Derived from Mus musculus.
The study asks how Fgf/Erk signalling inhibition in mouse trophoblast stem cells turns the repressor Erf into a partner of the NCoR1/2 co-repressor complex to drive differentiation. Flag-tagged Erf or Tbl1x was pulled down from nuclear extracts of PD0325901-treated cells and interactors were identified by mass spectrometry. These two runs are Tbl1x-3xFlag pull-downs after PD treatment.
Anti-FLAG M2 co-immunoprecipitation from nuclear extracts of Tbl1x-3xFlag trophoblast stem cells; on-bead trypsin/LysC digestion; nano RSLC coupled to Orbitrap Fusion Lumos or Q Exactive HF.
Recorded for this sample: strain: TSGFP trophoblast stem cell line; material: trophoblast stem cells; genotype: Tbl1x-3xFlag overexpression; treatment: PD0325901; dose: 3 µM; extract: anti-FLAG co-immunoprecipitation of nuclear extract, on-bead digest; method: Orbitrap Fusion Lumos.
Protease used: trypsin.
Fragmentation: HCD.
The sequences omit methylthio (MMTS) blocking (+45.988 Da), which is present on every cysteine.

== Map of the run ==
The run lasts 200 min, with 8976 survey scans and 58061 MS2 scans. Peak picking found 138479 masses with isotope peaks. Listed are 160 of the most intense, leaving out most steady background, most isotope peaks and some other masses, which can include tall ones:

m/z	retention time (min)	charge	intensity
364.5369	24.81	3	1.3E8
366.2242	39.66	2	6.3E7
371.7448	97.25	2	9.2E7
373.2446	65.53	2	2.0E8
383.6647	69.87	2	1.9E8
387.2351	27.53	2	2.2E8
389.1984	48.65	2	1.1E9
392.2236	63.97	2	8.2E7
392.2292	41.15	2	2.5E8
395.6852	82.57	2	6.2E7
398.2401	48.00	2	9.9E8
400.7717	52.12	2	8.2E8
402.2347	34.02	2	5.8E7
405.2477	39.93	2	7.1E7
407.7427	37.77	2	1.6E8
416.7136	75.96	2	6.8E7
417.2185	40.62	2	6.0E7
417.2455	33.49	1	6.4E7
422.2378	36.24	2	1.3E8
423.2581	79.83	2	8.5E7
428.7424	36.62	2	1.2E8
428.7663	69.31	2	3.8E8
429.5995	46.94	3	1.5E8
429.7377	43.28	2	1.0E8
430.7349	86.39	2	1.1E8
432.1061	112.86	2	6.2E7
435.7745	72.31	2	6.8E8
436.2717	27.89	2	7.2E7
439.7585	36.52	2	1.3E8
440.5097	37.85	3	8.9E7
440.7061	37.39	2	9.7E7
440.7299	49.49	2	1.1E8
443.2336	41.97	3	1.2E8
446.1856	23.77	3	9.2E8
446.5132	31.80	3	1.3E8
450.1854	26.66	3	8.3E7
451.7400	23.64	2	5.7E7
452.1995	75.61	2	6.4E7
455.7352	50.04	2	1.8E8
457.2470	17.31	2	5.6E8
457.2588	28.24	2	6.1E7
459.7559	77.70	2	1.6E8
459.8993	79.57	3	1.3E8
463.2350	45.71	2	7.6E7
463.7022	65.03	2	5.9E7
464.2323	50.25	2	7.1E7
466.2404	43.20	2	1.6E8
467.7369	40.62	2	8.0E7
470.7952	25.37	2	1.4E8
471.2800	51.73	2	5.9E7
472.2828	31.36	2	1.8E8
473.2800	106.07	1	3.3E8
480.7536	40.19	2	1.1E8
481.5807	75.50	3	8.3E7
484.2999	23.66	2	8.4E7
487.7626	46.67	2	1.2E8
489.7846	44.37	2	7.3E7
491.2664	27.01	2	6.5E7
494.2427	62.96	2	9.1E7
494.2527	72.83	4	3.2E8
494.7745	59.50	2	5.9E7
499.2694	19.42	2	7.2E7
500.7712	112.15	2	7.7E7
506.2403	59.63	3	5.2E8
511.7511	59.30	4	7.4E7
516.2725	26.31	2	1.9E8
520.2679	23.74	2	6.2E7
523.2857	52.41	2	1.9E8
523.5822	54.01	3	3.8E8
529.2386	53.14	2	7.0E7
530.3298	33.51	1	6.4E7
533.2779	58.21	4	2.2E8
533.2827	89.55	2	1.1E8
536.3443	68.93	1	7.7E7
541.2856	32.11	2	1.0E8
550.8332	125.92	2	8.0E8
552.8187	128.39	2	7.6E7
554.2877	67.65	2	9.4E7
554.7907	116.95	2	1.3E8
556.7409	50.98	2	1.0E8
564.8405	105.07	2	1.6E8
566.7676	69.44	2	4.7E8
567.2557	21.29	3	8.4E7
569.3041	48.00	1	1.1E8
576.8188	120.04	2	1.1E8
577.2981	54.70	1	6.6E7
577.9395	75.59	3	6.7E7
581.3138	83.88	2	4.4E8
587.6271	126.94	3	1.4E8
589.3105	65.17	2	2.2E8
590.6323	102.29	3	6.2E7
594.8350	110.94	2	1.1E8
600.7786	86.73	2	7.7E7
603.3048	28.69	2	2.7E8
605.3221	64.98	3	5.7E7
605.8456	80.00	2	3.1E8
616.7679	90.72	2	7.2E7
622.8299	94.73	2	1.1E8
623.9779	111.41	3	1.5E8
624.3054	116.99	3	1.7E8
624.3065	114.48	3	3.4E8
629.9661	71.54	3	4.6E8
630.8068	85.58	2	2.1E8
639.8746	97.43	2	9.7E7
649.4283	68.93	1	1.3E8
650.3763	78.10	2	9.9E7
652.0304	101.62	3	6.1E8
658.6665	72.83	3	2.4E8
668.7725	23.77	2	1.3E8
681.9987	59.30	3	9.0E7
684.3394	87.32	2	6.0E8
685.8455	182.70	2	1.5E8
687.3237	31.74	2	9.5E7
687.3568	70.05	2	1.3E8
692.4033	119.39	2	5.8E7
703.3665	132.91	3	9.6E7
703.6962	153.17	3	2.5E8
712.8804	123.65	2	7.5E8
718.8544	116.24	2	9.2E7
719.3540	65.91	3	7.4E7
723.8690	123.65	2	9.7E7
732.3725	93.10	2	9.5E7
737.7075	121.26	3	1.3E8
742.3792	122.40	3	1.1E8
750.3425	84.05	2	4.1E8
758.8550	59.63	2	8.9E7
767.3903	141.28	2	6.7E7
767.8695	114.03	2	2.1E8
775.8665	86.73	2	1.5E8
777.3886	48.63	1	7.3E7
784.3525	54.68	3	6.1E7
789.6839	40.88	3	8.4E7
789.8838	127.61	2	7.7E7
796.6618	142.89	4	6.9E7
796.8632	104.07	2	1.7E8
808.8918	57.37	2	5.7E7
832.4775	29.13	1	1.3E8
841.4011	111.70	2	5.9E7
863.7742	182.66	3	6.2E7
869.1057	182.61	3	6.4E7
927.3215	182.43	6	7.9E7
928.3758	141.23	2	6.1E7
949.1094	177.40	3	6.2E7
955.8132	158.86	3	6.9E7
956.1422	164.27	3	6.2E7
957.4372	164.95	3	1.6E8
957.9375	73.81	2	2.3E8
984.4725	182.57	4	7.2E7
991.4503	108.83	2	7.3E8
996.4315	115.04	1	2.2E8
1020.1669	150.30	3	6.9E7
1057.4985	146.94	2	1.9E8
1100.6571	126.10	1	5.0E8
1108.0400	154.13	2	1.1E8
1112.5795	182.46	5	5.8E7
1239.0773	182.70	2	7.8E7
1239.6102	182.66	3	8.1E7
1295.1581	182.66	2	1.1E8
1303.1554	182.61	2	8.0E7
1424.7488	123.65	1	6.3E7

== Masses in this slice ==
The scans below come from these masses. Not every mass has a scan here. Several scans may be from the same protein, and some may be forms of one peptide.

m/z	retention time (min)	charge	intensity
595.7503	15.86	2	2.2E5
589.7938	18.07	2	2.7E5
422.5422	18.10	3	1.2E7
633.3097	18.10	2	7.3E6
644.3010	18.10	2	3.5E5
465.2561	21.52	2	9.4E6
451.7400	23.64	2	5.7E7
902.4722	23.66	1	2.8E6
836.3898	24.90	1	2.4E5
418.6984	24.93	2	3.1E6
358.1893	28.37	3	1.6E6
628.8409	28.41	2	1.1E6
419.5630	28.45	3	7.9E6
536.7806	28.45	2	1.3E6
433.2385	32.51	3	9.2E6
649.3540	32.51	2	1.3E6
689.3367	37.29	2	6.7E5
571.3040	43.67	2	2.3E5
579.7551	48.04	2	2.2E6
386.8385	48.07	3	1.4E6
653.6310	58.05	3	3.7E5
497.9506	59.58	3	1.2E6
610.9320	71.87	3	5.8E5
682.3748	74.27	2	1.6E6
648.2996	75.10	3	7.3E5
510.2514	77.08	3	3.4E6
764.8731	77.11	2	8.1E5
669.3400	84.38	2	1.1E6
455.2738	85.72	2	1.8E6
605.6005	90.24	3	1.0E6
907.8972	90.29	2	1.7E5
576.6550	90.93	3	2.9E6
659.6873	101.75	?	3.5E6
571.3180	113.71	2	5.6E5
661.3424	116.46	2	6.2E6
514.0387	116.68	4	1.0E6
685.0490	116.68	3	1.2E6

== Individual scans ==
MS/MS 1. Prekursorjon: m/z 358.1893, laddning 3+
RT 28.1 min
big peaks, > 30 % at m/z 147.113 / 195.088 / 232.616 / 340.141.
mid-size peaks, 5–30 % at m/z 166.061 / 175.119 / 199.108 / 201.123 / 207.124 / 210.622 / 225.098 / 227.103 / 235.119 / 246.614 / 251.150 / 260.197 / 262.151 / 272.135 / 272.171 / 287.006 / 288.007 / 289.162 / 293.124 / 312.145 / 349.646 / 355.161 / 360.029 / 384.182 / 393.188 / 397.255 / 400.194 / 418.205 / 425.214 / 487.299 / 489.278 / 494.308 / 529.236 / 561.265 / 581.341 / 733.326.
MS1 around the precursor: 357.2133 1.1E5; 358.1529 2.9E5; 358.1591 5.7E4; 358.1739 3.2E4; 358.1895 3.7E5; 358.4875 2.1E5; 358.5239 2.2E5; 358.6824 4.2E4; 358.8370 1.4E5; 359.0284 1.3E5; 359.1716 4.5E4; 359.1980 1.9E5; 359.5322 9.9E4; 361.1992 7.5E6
Proposed sequence: PEQHSPHLK
Probability: 99%
Source protein: Nuclear receptor corepressor 2 (Ncor2, Q9WU42)
Peak assignments:
y1 147.113
a2 199.108
b2 227.103
b4++ 246.614
y2 260.197
b3 355.161
y3 397.255
y4 494.308
y5 581.341

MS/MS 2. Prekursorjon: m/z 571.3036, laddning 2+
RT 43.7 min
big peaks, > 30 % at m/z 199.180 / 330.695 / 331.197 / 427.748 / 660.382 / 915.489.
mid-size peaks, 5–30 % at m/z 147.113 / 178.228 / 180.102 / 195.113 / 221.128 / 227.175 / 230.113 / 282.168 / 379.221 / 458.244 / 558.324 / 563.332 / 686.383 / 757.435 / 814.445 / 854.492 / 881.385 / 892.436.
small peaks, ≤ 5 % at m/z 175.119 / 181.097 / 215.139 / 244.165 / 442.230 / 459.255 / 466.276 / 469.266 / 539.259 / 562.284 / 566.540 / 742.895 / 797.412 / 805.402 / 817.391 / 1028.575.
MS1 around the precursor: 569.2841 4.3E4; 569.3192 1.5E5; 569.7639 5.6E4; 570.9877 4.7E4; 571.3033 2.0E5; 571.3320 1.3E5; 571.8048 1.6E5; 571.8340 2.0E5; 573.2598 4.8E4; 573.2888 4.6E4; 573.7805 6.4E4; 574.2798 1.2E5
Proposed sequence: EGTPPPPPPPR
Probability: 99%
Source protein: Nuclear receptor corepressor 2 (Ncor2, Q9WU42)
Peak assignments:
y1 175.119
internal PP 195.113
y5++ 282.168
y6++ 330.695
y7++ 379.221
y8++ 427.748
y4 466.276
y9-H2O++ 469.266
y5 563.332
y6 660.382
y7 757.435
y8 854.492
Another precursor seems to contribute: IITQQVQPSK [z=2] - y1 147.113, b2 227.175, y3 331.197, y4 459.255, y5 558.324, y6 686.383, y7 814.445, y8 915.489, y9 1028.575

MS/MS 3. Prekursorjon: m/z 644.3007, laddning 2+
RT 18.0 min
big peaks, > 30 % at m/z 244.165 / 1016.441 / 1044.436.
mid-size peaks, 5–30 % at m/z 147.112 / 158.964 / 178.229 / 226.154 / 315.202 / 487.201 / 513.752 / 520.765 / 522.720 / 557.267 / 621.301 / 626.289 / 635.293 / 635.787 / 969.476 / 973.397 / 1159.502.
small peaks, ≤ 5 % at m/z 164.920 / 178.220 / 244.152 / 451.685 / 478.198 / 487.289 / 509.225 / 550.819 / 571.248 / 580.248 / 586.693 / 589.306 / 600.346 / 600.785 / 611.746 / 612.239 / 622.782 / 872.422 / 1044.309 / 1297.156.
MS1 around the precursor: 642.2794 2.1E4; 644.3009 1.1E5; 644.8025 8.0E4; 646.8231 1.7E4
Proposed sequence: SSSGPPHETAAPK with a sodium ion in place of a proton (+21.982 Da); the site is not settled
Probability: 90%
Source protein: Nuclear receptor corepressor 2 (Ncor2, Q9WU42)
Peak assignments:
y1 147.112
y2-H2O 226.154
y2 244.165
y3 315.202
b9++ 451.685
b10-H2O++ 478.198
b10++ 487.201
y5 487.289
y10++ 513.752
b11++ 522.720
y11++ 557.267
b12++ 571.248
y12++ 600.785
p-H2O++ 635.293
p-NH3++ 635.787
y8 872.422
y9 969.476
b10 973.397
a11 1016.441
b11 1044.436

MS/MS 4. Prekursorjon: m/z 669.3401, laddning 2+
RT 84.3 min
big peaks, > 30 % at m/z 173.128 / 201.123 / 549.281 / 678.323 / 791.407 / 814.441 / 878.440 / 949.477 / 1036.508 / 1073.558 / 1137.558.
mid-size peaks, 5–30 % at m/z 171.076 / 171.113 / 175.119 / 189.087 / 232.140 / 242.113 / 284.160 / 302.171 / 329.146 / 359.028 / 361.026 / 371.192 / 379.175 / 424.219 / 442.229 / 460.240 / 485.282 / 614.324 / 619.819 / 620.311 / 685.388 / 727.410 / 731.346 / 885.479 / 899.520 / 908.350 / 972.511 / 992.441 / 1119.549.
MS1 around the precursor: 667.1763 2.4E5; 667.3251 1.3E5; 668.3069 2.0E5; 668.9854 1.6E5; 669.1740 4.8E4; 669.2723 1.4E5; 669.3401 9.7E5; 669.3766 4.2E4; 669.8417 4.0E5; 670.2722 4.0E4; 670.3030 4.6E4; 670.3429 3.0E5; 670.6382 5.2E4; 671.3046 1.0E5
Proposed sequence: TVTSASIEGLM[Oxidation]GR
Probability: 99%
Source protein: Nuclear receptor corepressor 2 (Ncor2, Q9WU42)
Peak assignments:
internal TS-H2O 171.076
internal GL 171.113
a2 173.128
y1 175.119
internal TS 189.087
b2 201.123
y2 232.140
b3-H2O 284.160
b3 302.171
b4-H2O 371.192
y3 379.175
b5-H2O 442.229
b5 460.240
y5-CH4SO 485.282
y5 549.281
y6-CH4SO 614.324
y6 678.323
y7-CH4SO 727.410
y7 791.407
y8-CH4SO 814.441
y8 878.440
y9-CH4SO 885.479
y9 949.477
y10-CH4SO 972.511
y10 1036.508
y11-CH4SO 1073.558
y11-H2O 1119.549
y11 1137.558

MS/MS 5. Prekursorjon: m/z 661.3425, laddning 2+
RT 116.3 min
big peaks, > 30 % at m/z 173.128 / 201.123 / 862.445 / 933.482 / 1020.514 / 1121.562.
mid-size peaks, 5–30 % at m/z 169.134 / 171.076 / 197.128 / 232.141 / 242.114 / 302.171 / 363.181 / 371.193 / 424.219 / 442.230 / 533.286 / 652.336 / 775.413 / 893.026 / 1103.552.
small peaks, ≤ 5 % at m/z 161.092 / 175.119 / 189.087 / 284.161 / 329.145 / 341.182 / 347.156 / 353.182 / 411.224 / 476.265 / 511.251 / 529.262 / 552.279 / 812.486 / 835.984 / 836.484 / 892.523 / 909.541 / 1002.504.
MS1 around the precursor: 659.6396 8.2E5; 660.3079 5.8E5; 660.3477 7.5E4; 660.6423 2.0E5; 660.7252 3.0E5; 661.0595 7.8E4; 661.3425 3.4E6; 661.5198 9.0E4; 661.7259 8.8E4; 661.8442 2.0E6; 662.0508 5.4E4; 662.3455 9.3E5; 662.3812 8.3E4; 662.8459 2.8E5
Against scan 4, the neutral mass is about 16.00 Da lighter. The peaks in common include that scan's b2, b3, y1 and y2. Shifted by that mass: that scan's y3 to 363.181, y5 to 533.286, y7 to 775.413, y8 to 862.445, y9 to 933.482.
Proposed sequence: TVTSASIEGLMGR
Probability: 99%
Source protein: Nuclear receptor corepressor 2 (Ncor2, Q9WU42)
Peak assignments:
internal TS-CO 161.092
internal TS-H2O 171.076
a2 173.128
y1 175.119
internal TS 189.087
b2 201.123
y2 232.141
b3-H2O 284.161
b3 302.171
internal TSAS 347.156
y3 363.181
b4-H2O 371.193
b5-H2O 442.230
y4 476.265
b6-H2O 529.262
y5 533.286
y11-H2O++ 552.279
p-H2O++ 652.336
y7 775.413
y8 862.445
y9 933.482
y10-H2O 1002.504
y10 1020.514
y11-H2O 1103.552
y11 1121.562

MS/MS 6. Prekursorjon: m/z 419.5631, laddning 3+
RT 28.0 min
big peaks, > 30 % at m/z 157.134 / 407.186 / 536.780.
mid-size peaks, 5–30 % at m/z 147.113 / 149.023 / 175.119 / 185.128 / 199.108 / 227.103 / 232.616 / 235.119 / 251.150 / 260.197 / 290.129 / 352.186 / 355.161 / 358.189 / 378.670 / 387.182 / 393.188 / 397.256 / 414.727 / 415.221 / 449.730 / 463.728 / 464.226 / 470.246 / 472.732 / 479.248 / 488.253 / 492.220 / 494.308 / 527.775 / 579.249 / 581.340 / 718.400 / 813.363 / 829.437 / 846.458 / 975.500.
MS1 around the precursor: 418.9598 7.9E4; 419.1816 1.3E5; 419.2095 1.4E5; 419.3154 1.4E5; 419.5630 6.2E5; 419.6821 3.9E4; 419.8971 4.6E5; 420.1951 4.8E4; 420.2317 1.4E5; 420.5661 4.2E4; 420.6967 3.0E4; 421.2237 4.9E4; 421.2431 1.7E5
Compared with scan 1, this peptide measures about 184.12 Da heavier. The peaks in common include scan 1's y1, y2, y3, y4 and y5.
Proposed sequence: AIPEQHSPHLK
Probability: 99%
Source protein: Nuclear receptor corepressor 2 (Ncor2, Q9WU42)
Peak assignments:
y1 147.113
a2 157.134
b2 185.128
internal PE-CO 199.108
internal PE 227.103
internal PH 235.119
internal HL 251.150
y2 260.197
internal PEQ 355.161
y9+++ 358.189
y3 397.256
y7-H2O++ 414.727
y7-NH3++ 415.221
y8-H2O++ 479.248
y8++ 488.253
internal PEQH 492.220
y4 494.308
y9-H2O++ 527.775
y9++ 536.780
internal PEQHS 579.249
y5 581.340
y6 718.400
y7-NH3 829.437
y7 846.458
y8 975.500

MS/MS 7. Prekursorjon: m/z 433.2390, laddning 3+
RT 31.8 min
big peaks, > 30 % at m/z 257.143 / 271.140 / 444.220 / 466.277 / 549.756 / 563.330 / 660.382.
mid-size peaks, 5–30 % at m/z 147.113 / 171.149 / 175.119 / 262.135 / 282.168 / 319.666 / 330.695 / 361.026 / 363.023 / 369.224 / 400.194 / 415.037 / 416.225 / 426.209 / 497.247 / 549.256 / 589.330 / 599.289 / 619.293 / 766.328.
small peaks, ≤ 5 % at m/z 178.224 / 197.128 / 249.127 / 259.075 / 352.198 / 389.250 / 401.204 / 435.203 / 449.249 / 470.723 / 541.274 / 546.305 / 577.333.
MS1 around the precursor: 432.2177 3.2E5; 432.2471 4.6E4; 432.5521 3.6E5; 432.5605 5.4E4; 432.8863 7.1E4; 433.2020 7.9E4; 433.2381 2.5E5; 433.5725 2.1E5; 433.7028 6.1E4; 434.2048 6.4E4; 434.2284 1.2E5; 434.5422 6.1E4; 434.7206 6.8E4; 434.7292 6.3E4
Relative to scan 2, this peptide measures about 156.10 Da heavier. Shared peaks include that scan's y1, y4, y5, y5++, y6 and y6++.
Proposed sequence: REGTPPPPPPPR
Probability: 99%
Source protein: Nuclear receptor corepressor 2 (Ncor2, Q9WU42)
Peak assignments:
y1 175.119
b5-H2O++ 262.135
b5++ 271.140
y5++ 282.168
b6++ 319.666
y6++ 330.695
y3-NH3 352.198
y3 369.224
a4 416.225
b4-H2O 426.209
b4 444.220
y4-NH3 449.249
y4 466.277
b5 541.274
y5-NH3 546.305
y5 563.330
y6 660.382

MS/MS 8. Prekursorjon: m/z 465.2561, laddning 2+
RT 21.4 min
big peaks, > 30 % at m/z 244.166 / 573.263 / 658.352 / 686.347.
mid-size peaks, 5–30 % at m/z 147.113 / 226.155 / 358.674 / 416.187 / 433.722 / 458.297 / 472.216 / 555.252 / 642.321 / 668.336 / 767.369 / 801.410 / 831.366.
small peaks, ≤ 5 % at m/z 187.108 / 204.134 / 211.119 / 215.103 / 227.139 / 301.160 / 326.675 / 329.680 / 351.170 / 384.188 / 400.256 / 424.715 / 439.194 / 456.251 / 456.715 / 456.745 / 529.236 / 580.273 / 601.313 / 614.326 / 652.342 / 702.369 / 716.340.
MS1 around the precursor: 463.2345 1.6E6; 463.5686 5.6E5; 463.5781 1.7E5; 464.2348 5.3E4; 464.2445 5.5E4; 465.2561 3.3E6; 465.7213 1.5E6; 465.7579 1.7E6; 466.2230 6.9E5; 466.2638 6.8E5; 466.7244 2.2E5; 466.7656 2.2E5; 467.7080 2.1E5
Proposed sequence: AREDTLPK
Probability: 99%
Source protein: Nuclear receptor corepressor 2 (Ncor2, Q9WU42)
Peak assignments:
y1 147.113
b2-NH3 211.119
y2-H2O 226.155
y2-NH3 227.139
y2 244.166
p-H2O++ 456.251
p-NH3++ 456.745
y4 458.297
b4 472.216
b5-H2O 555.252
b5 573.263
a6 658.352
b6-H2O 668.336
b6 686.347
y6 702.369
Another precursor seems to contribute: VDDHLM[Oxidation]GK [z=2] - y2 204.134, b2 215.103, y3 351.170, b5 580.273, y5 601.313, y6 716.340, y7 831.366

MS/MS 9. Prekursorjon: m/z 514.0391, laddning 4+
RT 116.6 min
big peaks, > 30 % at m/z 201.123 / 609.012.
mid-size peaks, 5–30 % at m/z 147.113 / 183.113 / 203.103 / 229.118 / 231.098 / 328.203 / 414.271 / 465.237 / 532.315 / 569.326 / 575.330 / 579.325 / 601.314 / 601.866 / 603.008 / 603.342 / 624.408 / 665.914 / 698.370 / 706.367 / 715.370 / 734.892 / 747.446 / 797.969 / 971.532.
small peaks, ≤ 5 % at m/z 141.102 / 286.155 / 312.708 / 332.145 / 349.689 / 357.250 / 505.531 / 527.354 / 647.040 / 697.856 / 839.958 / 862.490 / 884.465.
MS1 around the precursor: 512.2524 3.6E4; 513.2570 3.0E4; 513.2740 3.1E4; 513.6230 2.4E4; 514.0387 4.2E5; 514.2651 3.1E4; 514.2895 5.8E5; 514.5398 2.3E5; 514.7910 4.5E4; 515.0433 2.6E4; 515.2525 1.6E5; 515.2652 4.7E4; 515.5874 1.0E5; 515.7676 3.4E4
Proposed sequence: DLTETYKPRPLDPLGPLK
Probability: 99%
Source protein: Nuclear receptor corepressor 2 (Ncor2, Q9WU42)
Peak assignments:
y1 147.113
a2 201.123
internal TE-CO 203.103
b2 229.118
internal TE 231.098
y6++ 312.708
internal TET 332.145
y3 357.250
y4 414.271
y5 527.354
y14+++ 532.315
y15+++ 575.330
internal PRPLD 579.325
b10++ 601.314
y11++ 601.866
y16+++ 609.012
y6 624.408
y12++ 665.914
b12-H2O++ 706.367
b12++ 715.370
y13++ 747.446
y14++ 797.969
y15++ 862.490

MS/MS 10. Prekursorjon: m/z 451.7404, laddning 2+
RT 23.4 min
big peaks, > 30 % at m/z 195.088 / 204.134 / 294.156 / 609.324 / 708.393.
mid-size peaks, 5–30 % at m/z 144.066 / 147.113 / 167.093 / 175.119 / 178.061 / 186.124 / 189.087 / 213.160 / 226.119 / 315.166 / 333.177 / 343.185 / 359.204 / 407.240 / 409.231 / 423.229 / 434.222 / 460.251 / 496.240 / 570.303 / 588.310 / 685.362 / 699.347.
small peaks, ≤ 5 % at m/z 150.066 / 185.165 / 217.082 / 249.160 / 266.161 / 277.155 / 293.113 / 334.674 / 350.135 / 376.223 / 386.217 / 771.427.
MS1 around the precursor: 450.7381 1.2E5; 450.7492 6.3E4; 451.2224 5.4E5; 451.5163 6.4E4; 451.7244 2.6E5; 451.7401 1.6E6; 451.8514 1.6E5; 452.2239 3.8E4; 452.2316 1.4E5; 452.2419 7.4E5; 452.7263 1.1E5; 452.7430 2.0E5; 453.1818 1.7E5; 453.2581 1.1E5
Proposed sequence: GHVIYEGK
Probability: 99%
Source protein: Nuclear receptor corepressor 2 (Ncor2, Q9WU42) (or a close relative)
Peak assignments:
y1 147.113
a2 167.093
internal VI-CO 185.165
y2-H2O 186.124
b2 195.088
y2 204.134
internal VI 213.160
internal IY-CO 249.160
a3 266.161
internal IY 277.155
internal YE 293.113
b3 294.156
y3-H2O 315.166
y3 333.177
internal YEG 350.135
internal VIY 376.223
b4 407.240
y7++ 423.229
y4 496.240
b5 570.303
y5 609.324
b6 699.347
y6 708.393

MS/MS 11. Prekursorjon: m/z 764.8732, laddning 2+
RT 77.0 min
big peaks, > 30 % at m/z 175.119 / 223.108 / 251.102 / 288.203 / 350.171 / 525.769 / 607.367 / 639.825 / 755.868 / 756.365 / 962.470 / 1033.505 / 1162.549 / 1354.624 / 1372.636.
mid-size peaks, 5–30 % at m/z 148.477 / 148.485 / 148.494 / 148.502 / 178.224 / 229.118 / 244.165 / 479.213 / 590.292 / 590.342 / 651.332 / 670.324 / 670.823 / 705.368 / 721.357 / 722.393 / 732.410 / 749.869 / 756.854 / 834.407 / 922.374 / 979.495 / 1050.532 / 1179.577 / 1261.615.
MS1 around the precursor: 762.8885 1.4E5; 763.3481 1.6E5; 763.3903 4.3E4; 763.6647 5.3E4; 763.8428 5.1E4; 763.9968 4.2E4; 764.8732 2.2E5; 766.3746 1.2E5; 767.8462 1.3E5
Proposed sequence: SYVEAQEDYLRR
Probability: 99%
Source protein: Nuclear receptor corepressor 2 (Ncor2, Q9WU42)
Peak assignments:
y1 175.119
a2 223.108
internal VE 229.118
b2 251.102
b3 350.171
b4 479.213
y8++ 525.769
y9++ 590.292
y4-NH3 590.342
y4 607.367
y10++ 639.825
y5-NH3 705.368
y11++ 721.357
y5 722.393
p-H2O++ 755.868
p-NH3++ 756.365
y6-NH3 834.407
b8 922.374
y7-NH3 962.470
y7 979.495
y8-NH3 1033.505
y8 1050.532
y9-NH3 1162.549
y9 1179.577
y10-NH3 1261.615
b11 1354.624

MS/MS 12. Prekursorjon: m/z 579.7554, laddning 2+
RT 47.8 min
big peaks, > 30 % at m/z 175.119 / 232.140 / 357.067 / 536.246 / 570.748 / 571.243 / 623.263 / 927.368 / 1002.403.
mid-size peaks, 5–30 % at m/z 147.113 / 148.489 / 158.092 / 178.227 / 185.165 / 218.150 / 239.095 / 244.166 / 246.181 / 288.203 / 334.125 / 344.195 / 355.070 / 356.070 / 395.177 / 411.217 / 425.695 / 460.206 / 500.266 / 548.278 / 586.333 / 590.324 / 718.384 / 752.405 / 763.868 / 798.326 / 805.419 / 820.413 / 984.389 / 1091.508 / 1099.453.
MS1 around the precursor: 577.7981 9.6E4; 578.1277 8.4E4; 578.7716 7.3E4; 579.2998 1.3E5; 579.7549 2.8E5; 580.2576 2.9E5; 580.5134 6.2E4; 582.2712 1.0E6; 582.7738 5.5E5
Proposed sequence: RTYDMMEGR
Probability: 99%
Source protein: Nuclear receptor corepressor 2 (Ncor2, Q9WU42)
Peak assignments:
y1-NH3 158.092
y1 175.119
y2 232.140
b4 536.246
p-H2O++ 570.748
p-NH3++ 571.243
y5 623.263
b6 798.326
b7 927.368
b8 984.389
y8 1002.403

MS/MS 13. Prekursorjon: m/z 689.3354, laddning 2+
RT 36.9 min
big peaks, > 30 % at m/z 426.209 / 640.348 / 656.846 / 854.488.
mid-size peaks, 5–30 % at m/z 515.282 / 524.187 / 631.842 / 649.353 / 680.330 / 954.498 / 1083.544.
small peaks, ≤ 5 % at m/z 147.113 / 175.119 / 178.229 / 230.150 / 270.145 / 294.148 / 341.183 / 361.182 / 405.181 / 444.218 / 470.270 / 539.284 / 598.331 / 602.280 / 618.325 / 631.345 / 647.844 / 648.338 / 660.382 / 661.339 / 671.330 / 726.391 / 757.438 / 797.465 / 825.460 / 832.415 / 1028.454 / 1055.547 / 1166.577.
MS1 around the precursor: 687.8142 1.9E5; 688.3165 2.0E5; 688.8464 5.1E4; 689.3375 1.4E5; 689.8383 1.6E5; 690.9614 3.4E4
Proposed sequence: REGT[Phospho]PPPPPPPR
Probability: 30%
Source protein: Nuclear receptor corepressor 2 (Ncor2, Q9WU42), if the peptide is right
Peak assignments:
y1 175.119
b4-H3PO4 426.209
b4 524.187
b11++ 602.280
p-H3PO4++ 640.348
y6 660.382
p-H2O++ 680.330
y7 757.438
y8 854.488

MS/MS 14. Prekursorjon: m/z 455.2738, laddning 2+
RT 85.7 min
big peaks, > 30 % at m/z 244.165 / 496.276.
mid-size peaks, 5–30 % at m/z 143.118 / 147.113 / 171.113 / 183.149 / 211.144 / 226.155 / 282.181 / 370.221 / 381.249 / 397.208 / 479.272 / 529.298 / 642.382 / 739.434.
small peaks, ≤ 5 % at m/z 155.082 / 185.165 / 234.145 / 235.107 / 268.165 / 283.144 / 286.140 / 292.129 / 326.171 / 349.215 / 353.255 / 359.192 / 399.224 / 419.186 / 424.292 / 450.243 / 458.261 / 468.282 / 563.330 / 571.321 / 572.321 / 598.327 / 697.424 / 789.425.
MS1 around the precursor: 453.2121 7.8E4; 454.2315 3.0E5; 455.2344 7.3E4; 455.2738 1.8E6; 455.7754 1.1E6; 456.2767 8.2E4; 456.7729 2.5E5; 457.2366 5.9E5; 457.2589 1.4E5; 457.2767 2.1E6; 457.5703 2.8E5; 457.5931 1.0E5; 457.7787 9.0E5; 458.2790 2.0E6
Proposed sequence: GLPLAVDPK
Probability: 99%
Source protein: Nuclear receptor corepressor 2 (Ncor2, Q9WU42)
Peak assignments:
a2 143.118
y1 147.113
b2 171.113
internal LP-CO 183.149
internal LP 211.144
y2-H2O 226.155
y2 244.165
b3 268.165
internal PLA 282.181
internal AVD 286.140
a4 353.255
y3 359.192
y7++ 370.221
b4 381.249
internal LAVD 399.224
y4 458.261
internal PLAVD 496.276
y5 529.298
y6 642.382
y7 739.434

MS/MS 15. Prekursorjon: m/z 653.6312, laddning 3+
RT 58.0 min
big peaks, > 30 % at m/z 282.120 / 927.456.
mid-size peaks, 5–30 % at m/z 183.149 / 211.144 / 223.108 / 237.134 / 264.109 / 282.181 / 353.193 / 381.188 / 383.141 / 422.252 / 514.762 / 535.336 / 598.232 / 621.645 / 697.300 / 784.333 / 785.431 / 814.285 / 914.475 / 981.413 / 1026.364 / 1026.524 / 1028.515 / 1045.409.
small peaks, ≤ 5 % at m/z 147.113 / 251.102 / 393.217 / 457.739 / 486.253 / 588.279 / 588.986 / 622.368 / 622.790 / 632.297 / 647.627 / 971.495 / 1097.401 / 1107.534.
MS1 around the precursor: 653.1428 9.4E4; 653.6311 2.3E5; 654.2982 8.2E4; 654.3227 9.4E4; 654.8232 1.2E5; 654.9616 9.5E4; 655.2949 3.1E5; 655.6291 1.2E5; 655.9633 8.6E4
Proposed sequence: KGHVLSYEGGM[Oxidation]SVSQCSK
Probability: 99%
Source protein: Nuclear receptor corepressor 2 (Ncor2, Q9WU42)
Peak assignments:
y1 147.113
y3 383.141
b7++ 393.217
b4 422.252
b8++ 457.739
b9++ 486.253
b10++ 514.762
b5 535.336
b11++ 588.279
y5 598.232
b6 622.368
b12-H2O++ 622.790
p-CH4SO+++ 632.297
p-H2O+++ 647.627
y6 697.300
y7 784.333
b7 785.431
b8 914.475
b9 971.495
y10-CH4SO 981.413
b10 1028.515
y10 1045.409

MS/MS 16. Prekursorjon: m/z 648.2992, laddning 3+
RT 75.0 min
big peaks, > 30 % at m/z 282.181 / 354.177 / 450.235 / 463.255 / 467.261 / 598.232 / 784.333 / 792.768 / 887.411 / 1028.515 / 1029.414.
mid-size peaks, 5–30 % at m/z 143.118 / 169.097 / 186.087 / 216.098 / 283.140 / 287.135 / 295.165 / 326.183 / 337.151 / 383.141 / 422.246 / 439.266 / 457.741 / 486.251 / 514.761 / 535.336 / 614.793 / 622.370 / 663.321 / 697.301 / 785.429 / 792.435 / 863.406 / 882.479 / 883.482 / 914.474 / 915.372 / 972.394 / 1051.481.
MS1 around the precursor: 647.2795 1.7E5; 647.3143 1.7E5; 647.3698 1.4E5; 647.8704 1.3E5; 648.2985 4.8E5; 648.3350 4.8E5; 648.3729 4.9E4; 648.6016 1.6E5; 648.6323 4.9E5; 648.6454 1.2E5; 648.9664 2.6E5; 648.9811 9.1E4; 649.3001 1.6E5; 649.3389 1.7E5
Compared with scan 15, the neutral mass is about 16.00 Da lighter. The peaks in common include that scan's b8++, b9++, b10, b10++, y3, y5, y6 and y7. Moved by the same mass: that scan's y10 to 1029.414.
Proposed sequence: KGHVLSYEGGMSVSQCSK
Probability: 99%
Source protein: Nuclear receptor corepressor 2 (Ncor2, Q9WU42)
Peak assignments:
b2-NH3 169.097
y3 383.141
b4 422.246
b8++ 457.741
internal VLSY 463.255
b9++ 486.251
b10++ 514.761
b5 535.336
y5 598.232
b12-H2O++ 614.793
b6 622.370
y6 697.301
y7 784.333
b7 785.429
b8 914.474
y8 915.372
y9 972.394
b10 1028.515
y10 1029.414

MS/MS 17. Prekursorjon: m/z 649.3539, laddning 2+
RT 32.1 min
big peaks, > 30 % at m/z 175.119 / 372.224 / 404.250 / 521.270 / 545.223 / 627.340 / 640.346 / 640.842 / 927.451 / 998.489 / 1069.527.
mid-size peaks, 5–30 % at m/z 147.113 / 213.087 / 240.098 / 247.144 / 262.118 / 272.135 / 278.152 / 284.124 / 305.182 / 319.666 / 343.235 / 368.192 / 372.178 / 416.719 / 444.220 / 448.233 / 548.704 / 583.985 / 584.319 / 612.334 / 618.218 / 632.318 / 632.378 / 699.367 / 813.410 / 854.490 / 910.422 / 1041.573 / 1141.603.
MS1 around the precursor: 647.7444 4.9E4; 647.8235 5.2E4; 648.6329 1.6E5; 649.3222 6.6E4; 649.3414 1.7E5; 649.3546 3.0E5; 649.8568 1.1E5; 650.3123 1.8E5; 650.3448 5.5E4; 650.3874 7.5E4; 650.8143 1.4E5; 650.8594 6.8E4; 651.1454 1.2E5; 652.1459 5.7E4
The same neutral mass as scan 7, at another charge and at about the same time. Recurring here: that scan's b4, b6++ and y1.
Proposed sequence: REGTPPPPPPPR
Probability: 99%
Source protein: Nuclear receptor corepressor 2 (Ncor2, Q9WU42)
Peak assignments:
y1 175.119
b6++ 319.666
b7++ 368.192
b8++ 416.719
b4 444.220
p-H2O++ 640.346
p-NH3++ 640.842
y8 854.490
y11 1141.603
Another precursor seems to contribute: ETAANNSGPDPVK [z=2] - y1 147.113, y3 343.235, y6 612.334, y7 699.367, y8 813.410, y9 927.451, y10 998.489, y11 1069.527

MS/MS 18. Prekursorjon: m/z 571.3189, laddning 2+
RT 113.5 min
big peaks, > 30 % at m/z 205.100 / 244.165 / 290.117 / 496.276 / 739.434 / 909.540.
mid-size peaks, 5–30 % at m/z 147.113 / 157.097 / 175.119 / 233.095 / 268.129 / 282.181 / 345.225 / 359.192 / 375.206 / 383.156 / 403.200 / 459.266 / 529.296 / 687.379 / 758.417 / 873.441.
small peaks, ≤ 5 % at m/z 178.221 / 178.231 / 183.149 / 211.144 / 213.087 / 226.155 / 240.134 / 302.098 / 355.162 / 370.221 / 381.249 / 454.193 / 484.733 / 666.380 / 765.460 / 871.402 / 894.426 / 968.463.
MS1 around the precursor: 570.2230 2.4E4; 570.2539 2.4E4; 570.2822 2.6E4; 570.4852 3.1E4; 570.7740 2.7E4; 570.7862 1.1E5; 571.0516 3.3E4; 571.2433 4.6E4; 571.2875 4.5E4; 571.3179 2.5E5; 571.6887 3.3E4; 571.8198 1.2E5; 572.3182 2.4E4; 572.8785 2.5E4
Relative to scan 14, the neutral mass is about 232.09 Da heavier. Recurring here: that scan's y1, y2, y3, y5, y7 and y7++. Moved by the same mass: scan 14's b2 to 403.200 (b4 here).
Proposed sequence: TMGLPLAVDPK
Probability: 99%
Source protein: Nuclear receptor corepressor 2 (Ncor2, Q9WU42)
Peak assignments:
y1 147.113
internal LP-CO 183.149
a2 205.100
internal LP 211.144
internal DP 213.087
y2-H2O 226.155
b2 233.095
y2 244.165
internal PLA 282.181
b3 290.117
y3 359.192
y7++ 370.221
a4 375.206
internal GLPL 381.249
b4 403.200
internal PLAVD 496.276
y5 529.296
y7 739.434
y9 909.540

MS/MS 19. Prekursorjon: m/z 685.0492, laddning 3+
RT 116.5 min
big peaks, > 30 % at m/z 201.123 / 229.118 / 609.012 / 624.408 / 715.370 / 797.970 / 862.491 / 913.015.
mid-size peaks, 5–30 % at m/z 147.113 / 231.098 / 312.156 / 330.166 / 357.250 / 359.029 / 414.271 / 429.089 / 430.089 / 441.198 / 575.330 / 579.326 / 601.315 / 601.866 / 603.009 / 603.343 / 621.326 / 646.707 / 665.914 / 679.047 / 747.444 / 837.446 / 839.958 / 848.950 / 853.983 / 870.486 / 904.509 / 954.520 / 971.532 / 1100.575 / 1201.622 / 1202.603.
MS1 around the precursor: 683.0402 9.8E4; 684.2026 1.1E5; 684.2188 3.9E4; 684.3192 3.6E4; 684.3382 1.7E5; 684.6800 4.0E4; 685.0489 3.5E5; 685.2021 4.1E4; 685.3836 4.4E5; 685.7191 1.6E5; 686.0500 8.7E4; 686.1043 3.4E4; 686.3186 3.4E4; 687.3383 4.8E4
The same neutral mass as scan 9, in a different charge state and at about the same time. The peaks in common include that scan's y6, y11++, y12++, y13++, y14++, y15++, y15+++ and y16+++.
Proposed sequence: DLTETYKPRPLDPLGPLK
Probability: 99%
Source protein: Nuclear receptor corepressor 2 (Ncor2, Q9WU42)
Peak assignments:
y1 147.113
a2 201.123
b2 229.118
internal TE 231.098
b3-H2O 312.156
b3 330.166
y3 357.250
y4 414.271
b4-H2O 441.198
y15+++ 575.330
internal PRPLD 579.326
b10++ 601.315
y11++ 601.866
y16+++ 609.012
y6 624.408
y17+++ 646.707
y12++ 665.914
p-H2O+++ 679.047
b12++ 715.370
y13++ 747.444
y14++ 797.970
b15++ 848.950
y15-NH3++ 853.983
y15++ 862.491
y16-NH3++ 904.509
y16++ 913.015
b10 1201.622

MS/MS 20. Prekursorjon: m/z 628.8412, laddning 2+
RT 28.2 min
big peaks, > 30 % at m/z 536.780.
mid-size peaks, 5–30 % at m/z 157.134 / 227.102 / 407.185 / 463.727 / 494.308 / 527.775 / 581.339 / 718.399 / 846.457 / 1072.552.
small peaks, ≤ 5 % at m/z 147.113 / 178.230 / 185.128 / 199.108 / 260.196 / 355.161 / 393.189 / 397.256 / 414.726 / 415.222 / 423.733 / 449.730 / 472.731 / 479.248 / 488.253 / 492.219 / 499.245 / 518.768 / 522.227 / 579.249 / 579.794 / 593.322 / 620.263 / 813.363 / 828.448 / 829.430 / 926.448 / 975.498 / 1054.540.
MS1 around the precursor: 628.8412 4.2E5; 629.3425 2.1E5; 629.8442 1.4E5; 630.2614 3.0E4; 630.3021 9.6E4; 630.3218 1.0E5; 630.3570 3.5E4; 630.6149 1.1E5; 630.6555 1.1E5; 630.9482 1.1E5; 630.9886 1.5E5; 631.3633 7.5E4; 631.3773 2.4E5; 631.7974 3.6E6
Same neutral mass as scan 6, at another charge and at about the same time. The peaks in common include that scan's y3, y4, y5, y6, y7, y8, y8++ and y9++.
Proposed sequence: AIPEQHSPHLK
Probability: 99%
Source protein: Nuclear receptor corepressor 2 (Ncor2, Q9WU42)
Peak assignments:
y1 147.113
a2 157.134
b2 185.128
internal PE-CO 199.108
internal PE 227.102
y2 260.196
internal PEQ 355.161
y3 397.256
y7-H2O++ 414.726
y7-NH3++ 415.222
y7++ 423.733
y8-H2O++ 479.248
y8++ 488.253
internal PEQH 492.219
y4 494.308
b9++ 499.245
y9-H2O++ 527.775
y9++ 536.780
internal PEQHS 579.249
y5 581.339
y10++ 593.322
y6 718.399
y7-H2O 828.448
y7-NH3 829.430
y7 846.457
y8 975.498
y9-H2O 1054.540
y9 1072.552

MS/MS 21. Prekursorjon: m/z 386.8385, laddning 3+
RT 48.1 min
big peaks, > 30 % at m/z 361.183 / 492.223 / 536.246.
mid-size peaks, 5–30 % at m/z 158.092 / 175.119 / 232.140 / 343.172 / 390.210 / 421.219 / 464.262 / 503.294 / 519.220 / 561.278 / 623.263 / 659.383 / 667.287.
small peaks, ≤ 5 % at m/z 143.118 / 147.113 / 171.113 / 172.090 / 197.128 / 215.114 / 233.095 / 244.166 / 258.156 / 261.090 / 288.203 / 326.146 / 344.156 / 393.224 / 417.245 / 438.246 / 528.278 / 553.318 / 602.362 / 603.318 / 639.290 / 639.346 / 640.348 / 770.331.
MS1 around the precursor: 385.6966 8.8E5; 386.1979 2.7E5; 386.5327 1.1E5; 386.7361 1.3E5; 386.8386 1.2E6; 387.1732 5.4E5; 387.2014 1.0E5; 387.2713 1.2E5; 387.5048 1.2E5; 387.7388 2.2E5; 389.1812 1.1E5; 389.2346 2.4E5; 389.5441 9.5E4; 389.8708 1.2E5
The same neutral mass as scan 12, in a different charge state and at about the same time. The peaks in common include scan 12's b4, y1, y2 and y5.
Proposed sequence: RTYDMMEGR
Probability: 99%
Source protein: Nuclear receptor corepressor 2 (Ncor2, Q9WU42)
Peak assignments:
y1-NH3 158.092
y3-H2O++ 172.090
y1 175.119
y2-NH3 215.114
y2 232.140
internal ME-CO 233.095
b2 258.156
internal ME 261.090
y3-H2O 343.172
y3-NH3 344.156
y3 361.183
a3 393.224
b3 421.219
y4 492.223
b4-NH3 519.220
b4 536.246
y5 623.263
a5 639.290
b5 667.287

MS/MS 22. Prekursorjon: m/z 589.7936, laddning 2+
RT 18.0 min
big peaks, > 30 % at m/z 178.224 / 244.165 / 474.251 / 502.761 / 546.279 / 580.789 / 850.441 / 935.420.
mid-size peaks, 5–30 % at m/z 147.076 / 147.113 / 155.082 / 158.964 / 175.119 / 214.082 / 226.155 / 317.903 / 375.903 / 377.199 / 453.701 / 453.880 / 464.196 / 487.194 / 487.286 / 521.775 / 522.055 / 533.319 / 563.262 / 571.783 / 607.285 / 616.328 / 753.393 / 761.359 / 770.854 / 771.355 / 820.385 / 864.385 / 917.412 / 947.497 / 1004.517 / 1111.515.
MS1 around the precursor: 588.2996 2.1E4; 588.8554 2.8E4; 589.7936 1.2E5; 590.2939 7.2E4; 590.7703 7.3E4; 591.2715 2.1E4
Against scan 3, this peptide measures about 109.01 Da lighter. Shared peaks include scan 3's y1, y2 and y5. Moved by the same mass, divided by the ion's charge: scan 3's b10 to 864.385 (b9 here), b11 to 935.420 (b10 here), y11++ to 502.761 (y10++ here), y12++ to 546.279 (y11++ here).
Proposed sequence: SSGPPHETAAPK
Probability: 99%
Source protein: Nuclear receptor corepressor 2 (Ncor2, Q9WU42)
Peak assignments:
a2 147.076
y1 147.113
internal GP 155.082
b3-H2O 214.082
y2-H2O 226.155
y2 244.165
y7++ 377.199
y9++ 474.251
y5 487.286
y10++ 502.761
y11++ 546.279
b6 563.262
p-H2O++ 580.789
internal PHETAA 607.285
y6 616.328
y7 753.393
y8 850.441
b9 864.385
b10-H2O 917.412
b10 935.420
y9 947.497
y10 1004.517

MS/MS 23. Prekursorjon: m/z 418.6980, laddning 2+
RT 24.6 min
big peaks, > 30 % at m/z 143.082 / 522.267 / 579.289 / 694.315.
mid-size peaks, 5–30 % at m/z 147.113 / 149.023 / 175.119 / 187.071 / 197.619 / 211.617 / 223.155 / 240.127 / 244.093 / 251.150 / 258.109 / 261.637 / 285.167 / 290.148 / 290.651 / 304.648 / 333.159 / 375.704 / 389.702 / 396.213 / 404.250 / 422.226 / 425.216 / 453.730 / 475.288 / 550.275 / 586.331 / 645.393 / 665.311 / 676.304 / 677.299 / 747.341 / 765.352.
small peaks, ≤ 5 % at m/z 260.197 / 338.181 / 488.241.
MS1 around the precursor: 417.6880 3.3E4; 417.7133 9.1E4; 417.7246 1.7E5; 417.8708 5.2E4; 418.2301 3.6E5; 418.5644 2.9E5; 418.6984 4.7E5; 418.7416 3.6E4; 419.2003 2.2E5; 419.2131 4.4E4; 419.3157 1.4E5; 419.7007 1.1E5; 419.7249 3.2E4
Proposed sequence: AADGPSYR
Probability: 99%
Source protein: Nuclear receptor corepressor 2 (Ncor2, Q9WU42)
Peak assignments:
b2 143.082
y1 175.119
internal AD 187.071
internal ADG 244.093
b3 258.109
y4++ 261.637
y5++ 290.148
y2 338.181
y3 425.216
y4 522.267
y5 579.289
y6-H2O 676.304
y6 694.315
y7-H2O 747.341
y7 765.352

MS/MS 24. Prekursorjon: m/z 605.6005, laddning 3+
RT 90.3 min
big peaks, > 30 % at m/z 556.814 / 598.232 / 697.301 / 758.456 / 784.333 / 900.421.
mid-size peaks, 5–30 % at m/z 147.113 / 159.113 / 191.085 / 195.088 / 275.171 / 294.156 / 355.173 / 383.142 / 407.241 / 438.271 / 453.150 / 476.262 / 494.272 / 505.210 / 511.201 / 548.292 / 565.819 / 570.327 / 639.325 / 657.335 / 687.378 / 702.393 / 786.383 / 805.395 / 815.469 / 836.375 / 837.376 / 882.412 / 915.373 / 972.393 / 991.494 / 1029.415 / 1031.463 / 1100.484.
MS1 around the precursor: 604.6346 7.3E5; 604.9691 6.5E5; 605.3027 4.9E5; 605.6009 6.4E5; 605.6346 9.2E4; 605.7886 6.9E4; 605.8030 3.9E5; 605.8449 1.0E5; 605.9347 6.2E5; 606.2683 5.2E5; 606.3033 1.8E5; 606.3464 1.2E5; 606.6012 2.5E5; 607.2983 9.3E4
Compared with scan 16, the neutral mass is about 128.10 Da lighter. Recurring here: that scan's y3, y5, y6, y7, y8, y9 and y10. Shifted by that mass: that scan's b4 to 294.156 (b3 here), b5 to 407.241 (b4 here), b6 to 494.272 (b5 here), b7 to 657.335 (b6 here), b8 to 786.383 (b7 here).
Proposed sequence: GHVLSYEGGMSVSQCSK
Probability: 99%
Source protein: Nuclear receptor corepressor 2 (Ncor2, Q9WU42)
Peak assignments:
y1 147.113
b2 195.088
b3 294.156
y3 383.142
b4 407.241
b5-H2O 476.262
b5 494.272
y4 511.201
y5 598.232
b6-H2O 639.325
b6 657.335
y6 697.301
y7 784.333
b7 786.383
b9-H2O 882.412
b9 900.421
y8 915.373
y9 972.393
y10 1029.415
b10 1031.463
b11-H2O 1100.484

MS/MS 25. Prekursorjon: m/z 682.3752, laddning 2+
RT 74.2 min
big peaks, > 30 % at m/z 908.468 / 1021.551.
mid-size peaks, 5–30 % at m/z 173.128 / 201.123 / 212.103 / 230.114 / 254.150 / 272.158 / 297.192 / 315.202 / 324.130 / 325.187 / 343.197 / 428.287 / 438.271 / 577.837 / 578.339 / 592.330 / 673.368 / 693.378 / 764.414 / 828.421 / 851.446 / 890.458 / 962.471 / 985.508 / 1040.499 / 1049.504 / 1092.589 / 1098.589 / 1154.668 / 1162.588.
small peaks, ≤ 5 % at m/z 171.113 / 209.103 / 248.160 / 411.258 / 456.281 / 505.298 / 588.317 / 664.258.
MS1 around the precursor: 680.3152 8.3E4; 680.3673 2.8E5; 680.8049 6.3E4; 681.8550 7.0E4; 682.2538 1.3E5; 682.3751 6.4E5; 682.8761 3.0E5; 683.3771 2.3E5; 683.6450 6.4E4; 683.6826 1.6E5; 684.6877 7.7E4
Proposed sequence: LGTALGSATSGSITK
Probability: 99%
Source protein: Nuclear receptor corepressor 2 (Ncor2, Q9WU42)
Peak assignments:
b2 171.113
internal SI-CO 173.128
internal SI 201.123
internal GTA-H2O 212.103
internal GTA 230.114
y2 248.160
b3-H2O 254.150
b3 272.158
a4 315.202
b4-H2O 325.187
b4 343.197
a5 428.287
b5-H2O 438.271
b5 456.281
y5 505.298
y13-H2O++ 588.317
y6 592.330
p-H2O++ 673.368
y7 693.378
y8 764.414
y9 851.446
y10-H2O 890.458
y10 908.468
y11 1021.551
y12 1092.589

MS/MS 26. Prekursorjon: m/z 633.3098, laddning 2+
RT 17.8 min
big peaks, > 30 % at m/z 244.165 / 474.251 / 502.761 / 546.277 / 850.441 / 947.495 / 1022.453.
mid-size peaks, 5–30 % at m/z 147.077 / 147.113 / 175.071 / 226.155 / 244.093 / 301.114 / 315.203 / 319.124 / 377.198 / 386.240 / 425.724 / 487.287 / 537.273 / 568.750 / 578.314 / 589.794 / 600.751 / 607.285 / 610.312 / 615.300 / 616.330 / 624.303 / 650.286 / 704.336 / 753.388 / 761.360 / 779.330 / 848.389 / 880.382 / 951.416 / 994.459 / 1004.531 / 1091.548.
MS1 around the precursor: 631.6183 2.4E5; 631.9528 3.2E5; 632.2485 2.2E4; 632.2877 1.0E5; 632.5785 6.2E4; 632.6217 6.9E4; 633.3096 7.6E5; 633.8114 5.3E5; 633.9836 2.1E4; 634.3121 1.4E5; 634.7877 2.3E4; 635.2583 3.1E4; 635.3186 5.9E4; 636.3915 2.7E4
Against scan 3, this peptide measures about 21.98 Da lighter. Recurring here: that scan's y1, y2, y3 and y5. Shifted by that mass, divided by the ion's charge: that scan's b10 to 951.416, b11 to 1022.453, y8 to 850.441, y9 to 947.495, y10++ to 502.761.
Proposed sequence: SSSGPPHETAAPK
Probability: 99%
Source protein: Nuclear receptor corepressor 2 (Ncor2, Q9WU42)
Peak assignments:
a2 147.077
y1 147.113
b2 175.071
y2-H2O 226.155
b3-H2O 244.093
y2 244.165
b4-H2O 301.114
y3 315.203
b4 319.124
y7++ 377.198
y4 386.240
y8++ 425.724
y9++ 474.251
y5 487.287
y10++ 502.761
y11-H2O++ 537.273
y11++ 546.277
y12++ 589.794
internal PHETAA 607.285
y6 616.330
p-H2O++ 624.303
b7 650.286
y7 753.388
b8 779.330
y8 850.441
b9 880.382
y9 947.495
b10 951.416
a11 994.459
b11 1022.453
y11 1091.548

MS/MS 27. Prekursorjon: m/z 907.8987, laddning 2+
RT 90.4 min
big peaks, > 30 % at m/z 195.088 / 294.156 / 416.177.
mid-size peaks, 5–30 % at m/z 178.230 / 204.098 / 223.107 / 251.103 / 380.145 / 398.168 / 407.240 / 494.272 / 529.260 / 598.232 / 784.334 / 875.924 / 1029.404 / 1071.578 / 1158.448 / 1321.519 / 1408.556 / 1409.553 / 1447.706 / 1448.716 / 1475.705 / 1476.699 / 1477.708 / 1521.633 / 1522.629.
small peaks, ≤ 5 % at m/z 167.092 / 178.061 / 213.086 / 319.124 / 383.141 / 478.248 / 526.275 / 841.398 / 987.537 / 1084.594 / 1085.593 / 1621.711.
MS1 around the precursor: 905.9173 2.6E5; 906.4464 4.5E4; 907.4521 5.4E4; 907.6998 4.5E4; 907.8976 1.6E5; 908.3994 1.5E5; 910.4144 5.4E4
The same neutral mass as scan 24, in a different charge state and at about the same time. Shared peaks include that scan's b2, b3, b4, b5, y3, y5 and y7.
Proposed sequence: GHVLSYEGGMSVSQCSK
Probability: 99%
Source protein: Nuclear receptor corepressor 2 (Ncor2, Q9WU42)
Peak assignments:
a2 167.092
b2 195.088
b3 294.156
internal SYE 380.145
y3 383.141
b4 407.240
b5 494.272
y5 598.232
y7 784.334
y11 1158.448
y12 1321.519
y13 1408.556
y13 isotope 1409.553
y14 1521.633
y14 isotope 1522.629

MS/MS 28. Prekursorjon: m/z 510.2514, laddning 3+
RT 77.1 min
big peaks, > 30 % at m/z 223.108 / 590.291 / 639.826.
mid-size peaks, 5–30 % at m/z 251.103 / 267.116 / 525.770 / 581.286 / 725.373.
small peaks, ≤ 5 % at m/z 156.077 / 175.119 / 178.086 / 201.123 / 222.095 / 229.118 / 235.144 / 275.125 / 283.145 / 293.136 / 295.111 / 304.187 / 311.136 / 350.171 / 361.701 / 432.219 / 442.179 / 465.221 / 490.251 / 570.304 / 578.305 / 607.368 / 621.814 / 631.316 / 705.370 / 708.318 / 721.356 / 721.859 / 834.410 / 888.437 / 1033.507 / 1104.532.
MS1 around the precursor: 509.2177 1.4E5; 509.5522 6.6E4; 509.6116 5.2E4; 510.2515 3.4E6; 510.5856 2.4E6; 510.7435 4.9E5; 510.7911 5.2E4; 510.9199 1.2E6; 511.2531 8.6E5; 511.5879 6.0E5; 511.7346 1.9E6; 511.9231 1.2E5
Same neutral mass as scan 11, in a different charge state and at about the same time. The peaks in common include that scan's b2, b3, y1, y4, y8++, y9++, y10++ and y11++.
Proposed sequence: SYVEAQEDYLRR
Probability: 99%
Source protein: Nuclear receptor corepressor 2 (Ncor2, Q9WU42)
Peak assignments:
y1 175.119
internal VE-CO 201.123
a2 223.108
internal VE 229.118
b2 251.103
y4++ 304.187
b3 350.171
y5++ 361.701
y7++ 490.251
y8++ 525.770
y9-H2O++ 581.286
y9++ 590.291
y4 607.368
y10-NH3++ 631.316
y10++ 639.826
y5-NH3 705.370
y11++ 721.356
y11++ isotope 721.859
y6-NH3 834.410
y8-NH3 1033.507

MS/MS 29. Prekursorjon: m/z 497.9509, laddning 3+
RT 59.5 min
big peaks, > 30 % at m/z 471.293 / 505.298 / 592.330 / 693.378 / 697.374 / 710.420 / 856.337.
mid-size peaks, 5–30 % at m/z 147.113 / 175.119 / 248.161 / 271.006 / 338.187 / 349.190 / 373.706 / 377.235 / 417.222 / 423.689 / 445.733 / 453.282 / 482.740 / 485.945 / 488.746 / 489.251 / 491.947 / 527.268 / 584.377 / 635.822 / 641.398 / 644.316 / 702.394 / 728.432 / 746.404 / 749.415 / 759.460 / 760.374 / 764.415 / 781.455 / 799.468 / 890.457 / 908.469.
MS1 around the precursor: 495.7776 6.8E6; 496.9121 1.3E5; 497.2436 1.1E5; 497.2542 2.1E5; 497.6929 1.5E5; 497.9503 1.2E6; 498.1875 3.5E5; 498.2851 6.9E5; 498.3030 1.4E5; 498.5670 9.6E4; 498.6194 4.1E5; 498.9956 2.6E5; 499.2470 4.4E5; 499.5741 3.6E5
Relative to scan 25, this peptide measures about 128.10 Da heavier. Shared peaks include scan 25's y2, y5, y6, y7, y8 and y10. Moved by the same mass: that scan's b4 to 471.293 (b5 here), b5 to 584.377 (b6 here).
Proposed sequence: KLGTALGSATSGSITK
Probability: 99%
Source protein: Nuclear receptor corepressor 2 (Ncor2, Q9WU42)
Peak assignments:
y1 147.113
y2 248.161
y7-H2O++ 338.187
y8-H2O++ 373.706
y9-H2O++ 417.222
y10-H2O++ 445.733
b5-H2O 453.282
b5 471.293
p-H2O+++ 491.947
y5 505.298
b6 584.377
y6 592.330
b7 641.398
y7 693.378
b8-H2O 710.420
b8 728.432
y8-H2O 746.404
y8 764.415
b9-H2O 781.455
b9 799.468
y10-H2O 890.457
y10 908.469

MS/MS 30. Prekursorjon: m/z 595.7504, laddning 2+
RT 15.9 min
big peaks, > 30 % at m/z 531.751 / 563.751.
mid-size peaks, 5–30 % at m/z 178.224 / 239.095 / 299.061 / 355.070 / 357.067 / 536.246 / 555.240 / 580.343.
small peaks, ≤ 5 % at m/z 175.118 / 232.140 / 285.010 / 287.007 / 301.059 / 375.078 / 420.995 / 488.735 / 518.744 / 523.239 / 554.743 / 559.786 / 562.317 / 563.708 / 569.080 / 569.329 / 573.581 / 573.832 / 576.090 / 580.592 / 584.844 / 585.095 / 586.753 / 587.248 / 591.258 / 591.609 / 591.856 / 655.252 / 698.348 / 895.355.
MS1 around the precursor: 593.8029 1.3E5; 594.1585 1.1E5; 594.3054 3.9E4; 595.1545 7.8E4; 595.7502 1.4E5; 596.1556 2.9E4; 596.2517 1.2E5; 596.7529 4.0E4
Against scan 12, this peptide measures about 31.99 Da heavier. Shared peaks include that scan's b4, y1 and y2. Shifted by that mass: that scan's y5 to 655.252.
Proposed sequence: RTYDM[Oxidation]M[Oxidation]EGR
Probability: 90%
Source protein: Nuclear receptor corepressor 2 (Ncor2, Q9WU42)
Peak assignments:
y1 175.118
y2 232.140
b4 536.246
p-CH4SO++ 563.751
p-H2O++ 586.753
p-NH3++ 587.248
y5-CH4SO 591.258
y5 655.252
b7-CH4SO 895.355

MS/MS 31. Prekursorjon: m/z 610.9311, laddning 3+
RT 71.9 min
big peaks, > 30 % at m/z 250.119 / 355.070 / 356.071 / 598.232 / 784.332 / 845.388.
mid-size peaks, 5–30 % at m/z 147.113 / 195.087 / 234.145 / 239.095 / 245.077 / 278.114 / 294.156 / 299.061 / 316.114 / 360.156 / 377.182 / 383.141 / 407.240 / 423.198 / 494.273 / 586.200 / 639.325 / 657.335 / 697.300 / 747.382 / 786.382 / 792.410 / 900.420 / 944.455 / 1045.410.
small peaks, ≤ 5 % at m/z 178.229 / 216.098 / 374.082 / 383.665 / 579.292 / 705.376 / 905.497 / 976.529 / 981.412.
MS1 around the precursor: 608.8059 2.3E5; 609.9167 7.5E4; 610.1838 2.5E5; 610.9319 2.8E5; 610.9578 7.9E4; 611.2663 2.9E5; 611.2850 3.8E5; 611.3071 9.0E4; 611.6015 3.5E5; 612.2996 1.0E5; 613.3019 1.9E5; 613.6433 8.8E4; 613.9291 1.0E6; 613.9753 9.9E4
Compared with scan 27, this peptide measures about 15.99 Da heavier. Recurring here: that scan's b2, b3, b4, b5, y3, y5 and y7.
Proposed sequence: GHVLSYEGGM[Oxidation]SVSQCSK
Probability: 99%
Source protein: Nuclear receptor corepressor 2 (Ncor2, Q9WU42)
Peak assignments:
y1 147.113
b2 195.087
y2 234.145
b3 294.156
y3 383.141
y7-H2O++ 383.665
b4 407.240
b5 494.273
y5 598.232
b6-H2O 639.325
b6 657.335
y6 697.300
y7 784.332
b7 786.382
b9 900.420
y10-CH4SO 981.412
y10 1045.410

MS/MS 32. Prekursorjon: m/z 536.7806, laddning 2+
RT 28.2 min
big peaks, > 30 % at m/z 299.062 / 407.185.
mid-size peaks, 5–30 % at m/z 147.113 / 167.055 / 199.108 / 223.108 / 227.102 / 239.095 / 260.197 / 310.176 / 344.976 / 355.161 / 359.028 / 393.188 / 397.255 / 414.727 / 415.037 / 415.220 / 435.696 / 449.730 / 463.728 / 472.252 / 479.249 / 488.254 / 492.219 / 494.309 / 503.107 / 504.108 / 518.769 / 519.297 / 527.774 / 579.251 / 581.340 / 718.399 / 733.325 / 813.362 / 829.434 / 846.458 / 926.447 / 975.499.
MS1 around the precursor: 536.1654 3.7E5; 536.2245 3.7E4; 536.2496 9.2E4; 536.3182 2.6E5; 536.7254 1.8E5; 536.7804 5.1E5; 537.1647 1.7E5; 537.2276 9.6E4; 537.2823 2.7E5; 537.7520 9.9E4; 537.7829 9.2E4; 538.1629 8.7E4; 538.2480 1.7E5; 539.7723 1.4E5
The same neutral mass as scan 1, at another charge and at about the same time. Recurring here: scan 1's b2, b3, y1, y2, y3, y4 and y5.
Proposed sequence: PEQHSPHLK
Probability: 99%
Source protein: Nuclear receptor corepressor 2 (Ncor2, Q9WU42)
Peak assignments:
y1 147.113
a2 199.108
b2 227.102
y2 260.197
b3 355.161
y3 397.255
b7++ 407.185
y7-H2O++ 414.727
y7-NH3++ 415.220
b8++ 463.728
y8-H2O++ 479.249
y8++ 488.254
b4 492.219
y4 494.309
p-H2O++ 527.774
b5 579.251
y5 581.340
y6 718.399
b7 813.362
y7-NH3 829.434
y7 846.458
b8 926.447
y8 975.499

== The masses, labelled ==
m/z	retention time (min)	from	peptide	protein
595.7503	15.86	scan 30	RTYDM[Oxidation]M[Oxidation]EGR	Ncor2
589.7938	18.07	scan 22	SSGPPHETAAPK	Ncor2
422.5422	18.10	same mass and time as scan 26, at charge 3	SSSGPPHETAAPK	Ncor2
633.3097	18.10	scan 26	SSSGPPHETAAPK	Ncor2
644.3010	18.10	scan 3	SSSGPPHETAAPK with a sodium ion in place of a proton (+21.982 Da) (unlocalised)	Ncor2
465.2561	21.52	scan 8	AREDTLPK	Ncor2
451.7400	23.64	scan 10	GHVIYEGK	Ncor2 (or a close relative)
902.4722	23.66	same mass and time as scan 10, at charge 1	GHVIYEGK	Ncor2 (or a close relative)
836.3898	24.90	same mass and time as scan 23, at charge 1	AADGPSYR	Ncor2
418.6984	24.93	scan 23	AADGPSYR	Ncor2
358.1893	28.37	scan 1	PEQHSPHLK	Ncor2
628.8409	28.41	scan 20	AIPEQHSPHLK	Ncor2
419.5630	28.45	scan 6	AIPEQHSPHLK	Ncor2
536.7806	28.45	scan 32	PEQHSPHLK	Ncor2
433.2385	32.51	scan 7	REGTPPPPPPPR	Ncor2
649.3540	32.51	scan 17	REGTPPPPPPPR	Ncor2
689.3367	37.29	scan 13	REGT[Phospho]PPPPPPPR (only a guess)	Ncor2, if the peptide is right
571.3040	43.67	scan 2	EGTPPPPPPPR	Ncor2
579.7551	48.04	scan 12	RTYDMMEGR	Ncor2
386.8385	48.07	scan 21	RTYDMMEGR	Ncor2
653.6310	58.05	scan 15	KGHVLSYEGGM[Oxidation]SVSQCSK	Ncor2
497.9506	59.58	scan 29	KLGTALGSATSGSITK	Ncor2
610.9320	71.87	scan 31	GHVLSYEGGM[Oxidation]SVSQCSK	Ncor2
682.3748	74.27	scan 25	LGTALGSATSGSITK	Ncor2
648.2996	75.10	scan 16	KGHVLSYEGGMSVSQCSK	Ncor2
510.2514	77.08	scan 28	SYVEAQEDYLRR	Ncor2
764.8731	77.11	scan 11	SYVEAQEDYLRR	Ncor2
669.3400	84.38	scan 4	TVTSASIEGLM[Oxidation]GR	Ncor2
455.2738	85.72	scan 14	GLPLAVDPK	Ncor2
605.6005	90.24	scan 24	GHVLSYEGGMSVSQCSK	Ncor2
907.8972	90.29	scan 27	GHVLSYEGGMSVSQCSK	Ncor2
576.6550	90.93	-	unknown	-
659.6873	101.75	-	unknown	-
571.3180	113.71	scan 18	TMGLPLAVDPK	Ncor2
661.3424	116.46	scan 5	TVTSASIEGLMGR	Ncor2
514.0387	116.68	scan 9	DLTETYKPRPLDPLGPLK	Ncor2
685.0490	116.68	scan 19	DLTETYKPRPLDPLGPLK	Ncor2

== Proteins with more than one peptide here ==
- Scans 1, 2, 3, 4, 5, 6, 7, 8, 9, 10, 11, 12, 14, 15, 16, 17, 18, 19, 20, 21, 22, 23, 24, 25, 26, 27, 28, 29, 30, 31 and 32: 19 peptides of Nuclear receptor corepressor 2 (Ncor2, Q9WU42). These scans cover residues 1155-1181, 1188-1195, 1227-1260, 1265-1286, 1290-1313, 1329-1340 and 1347-1376 of its 2472 residues. 1 of the peptides could also come from a close relative. Scan 13 may belong here too.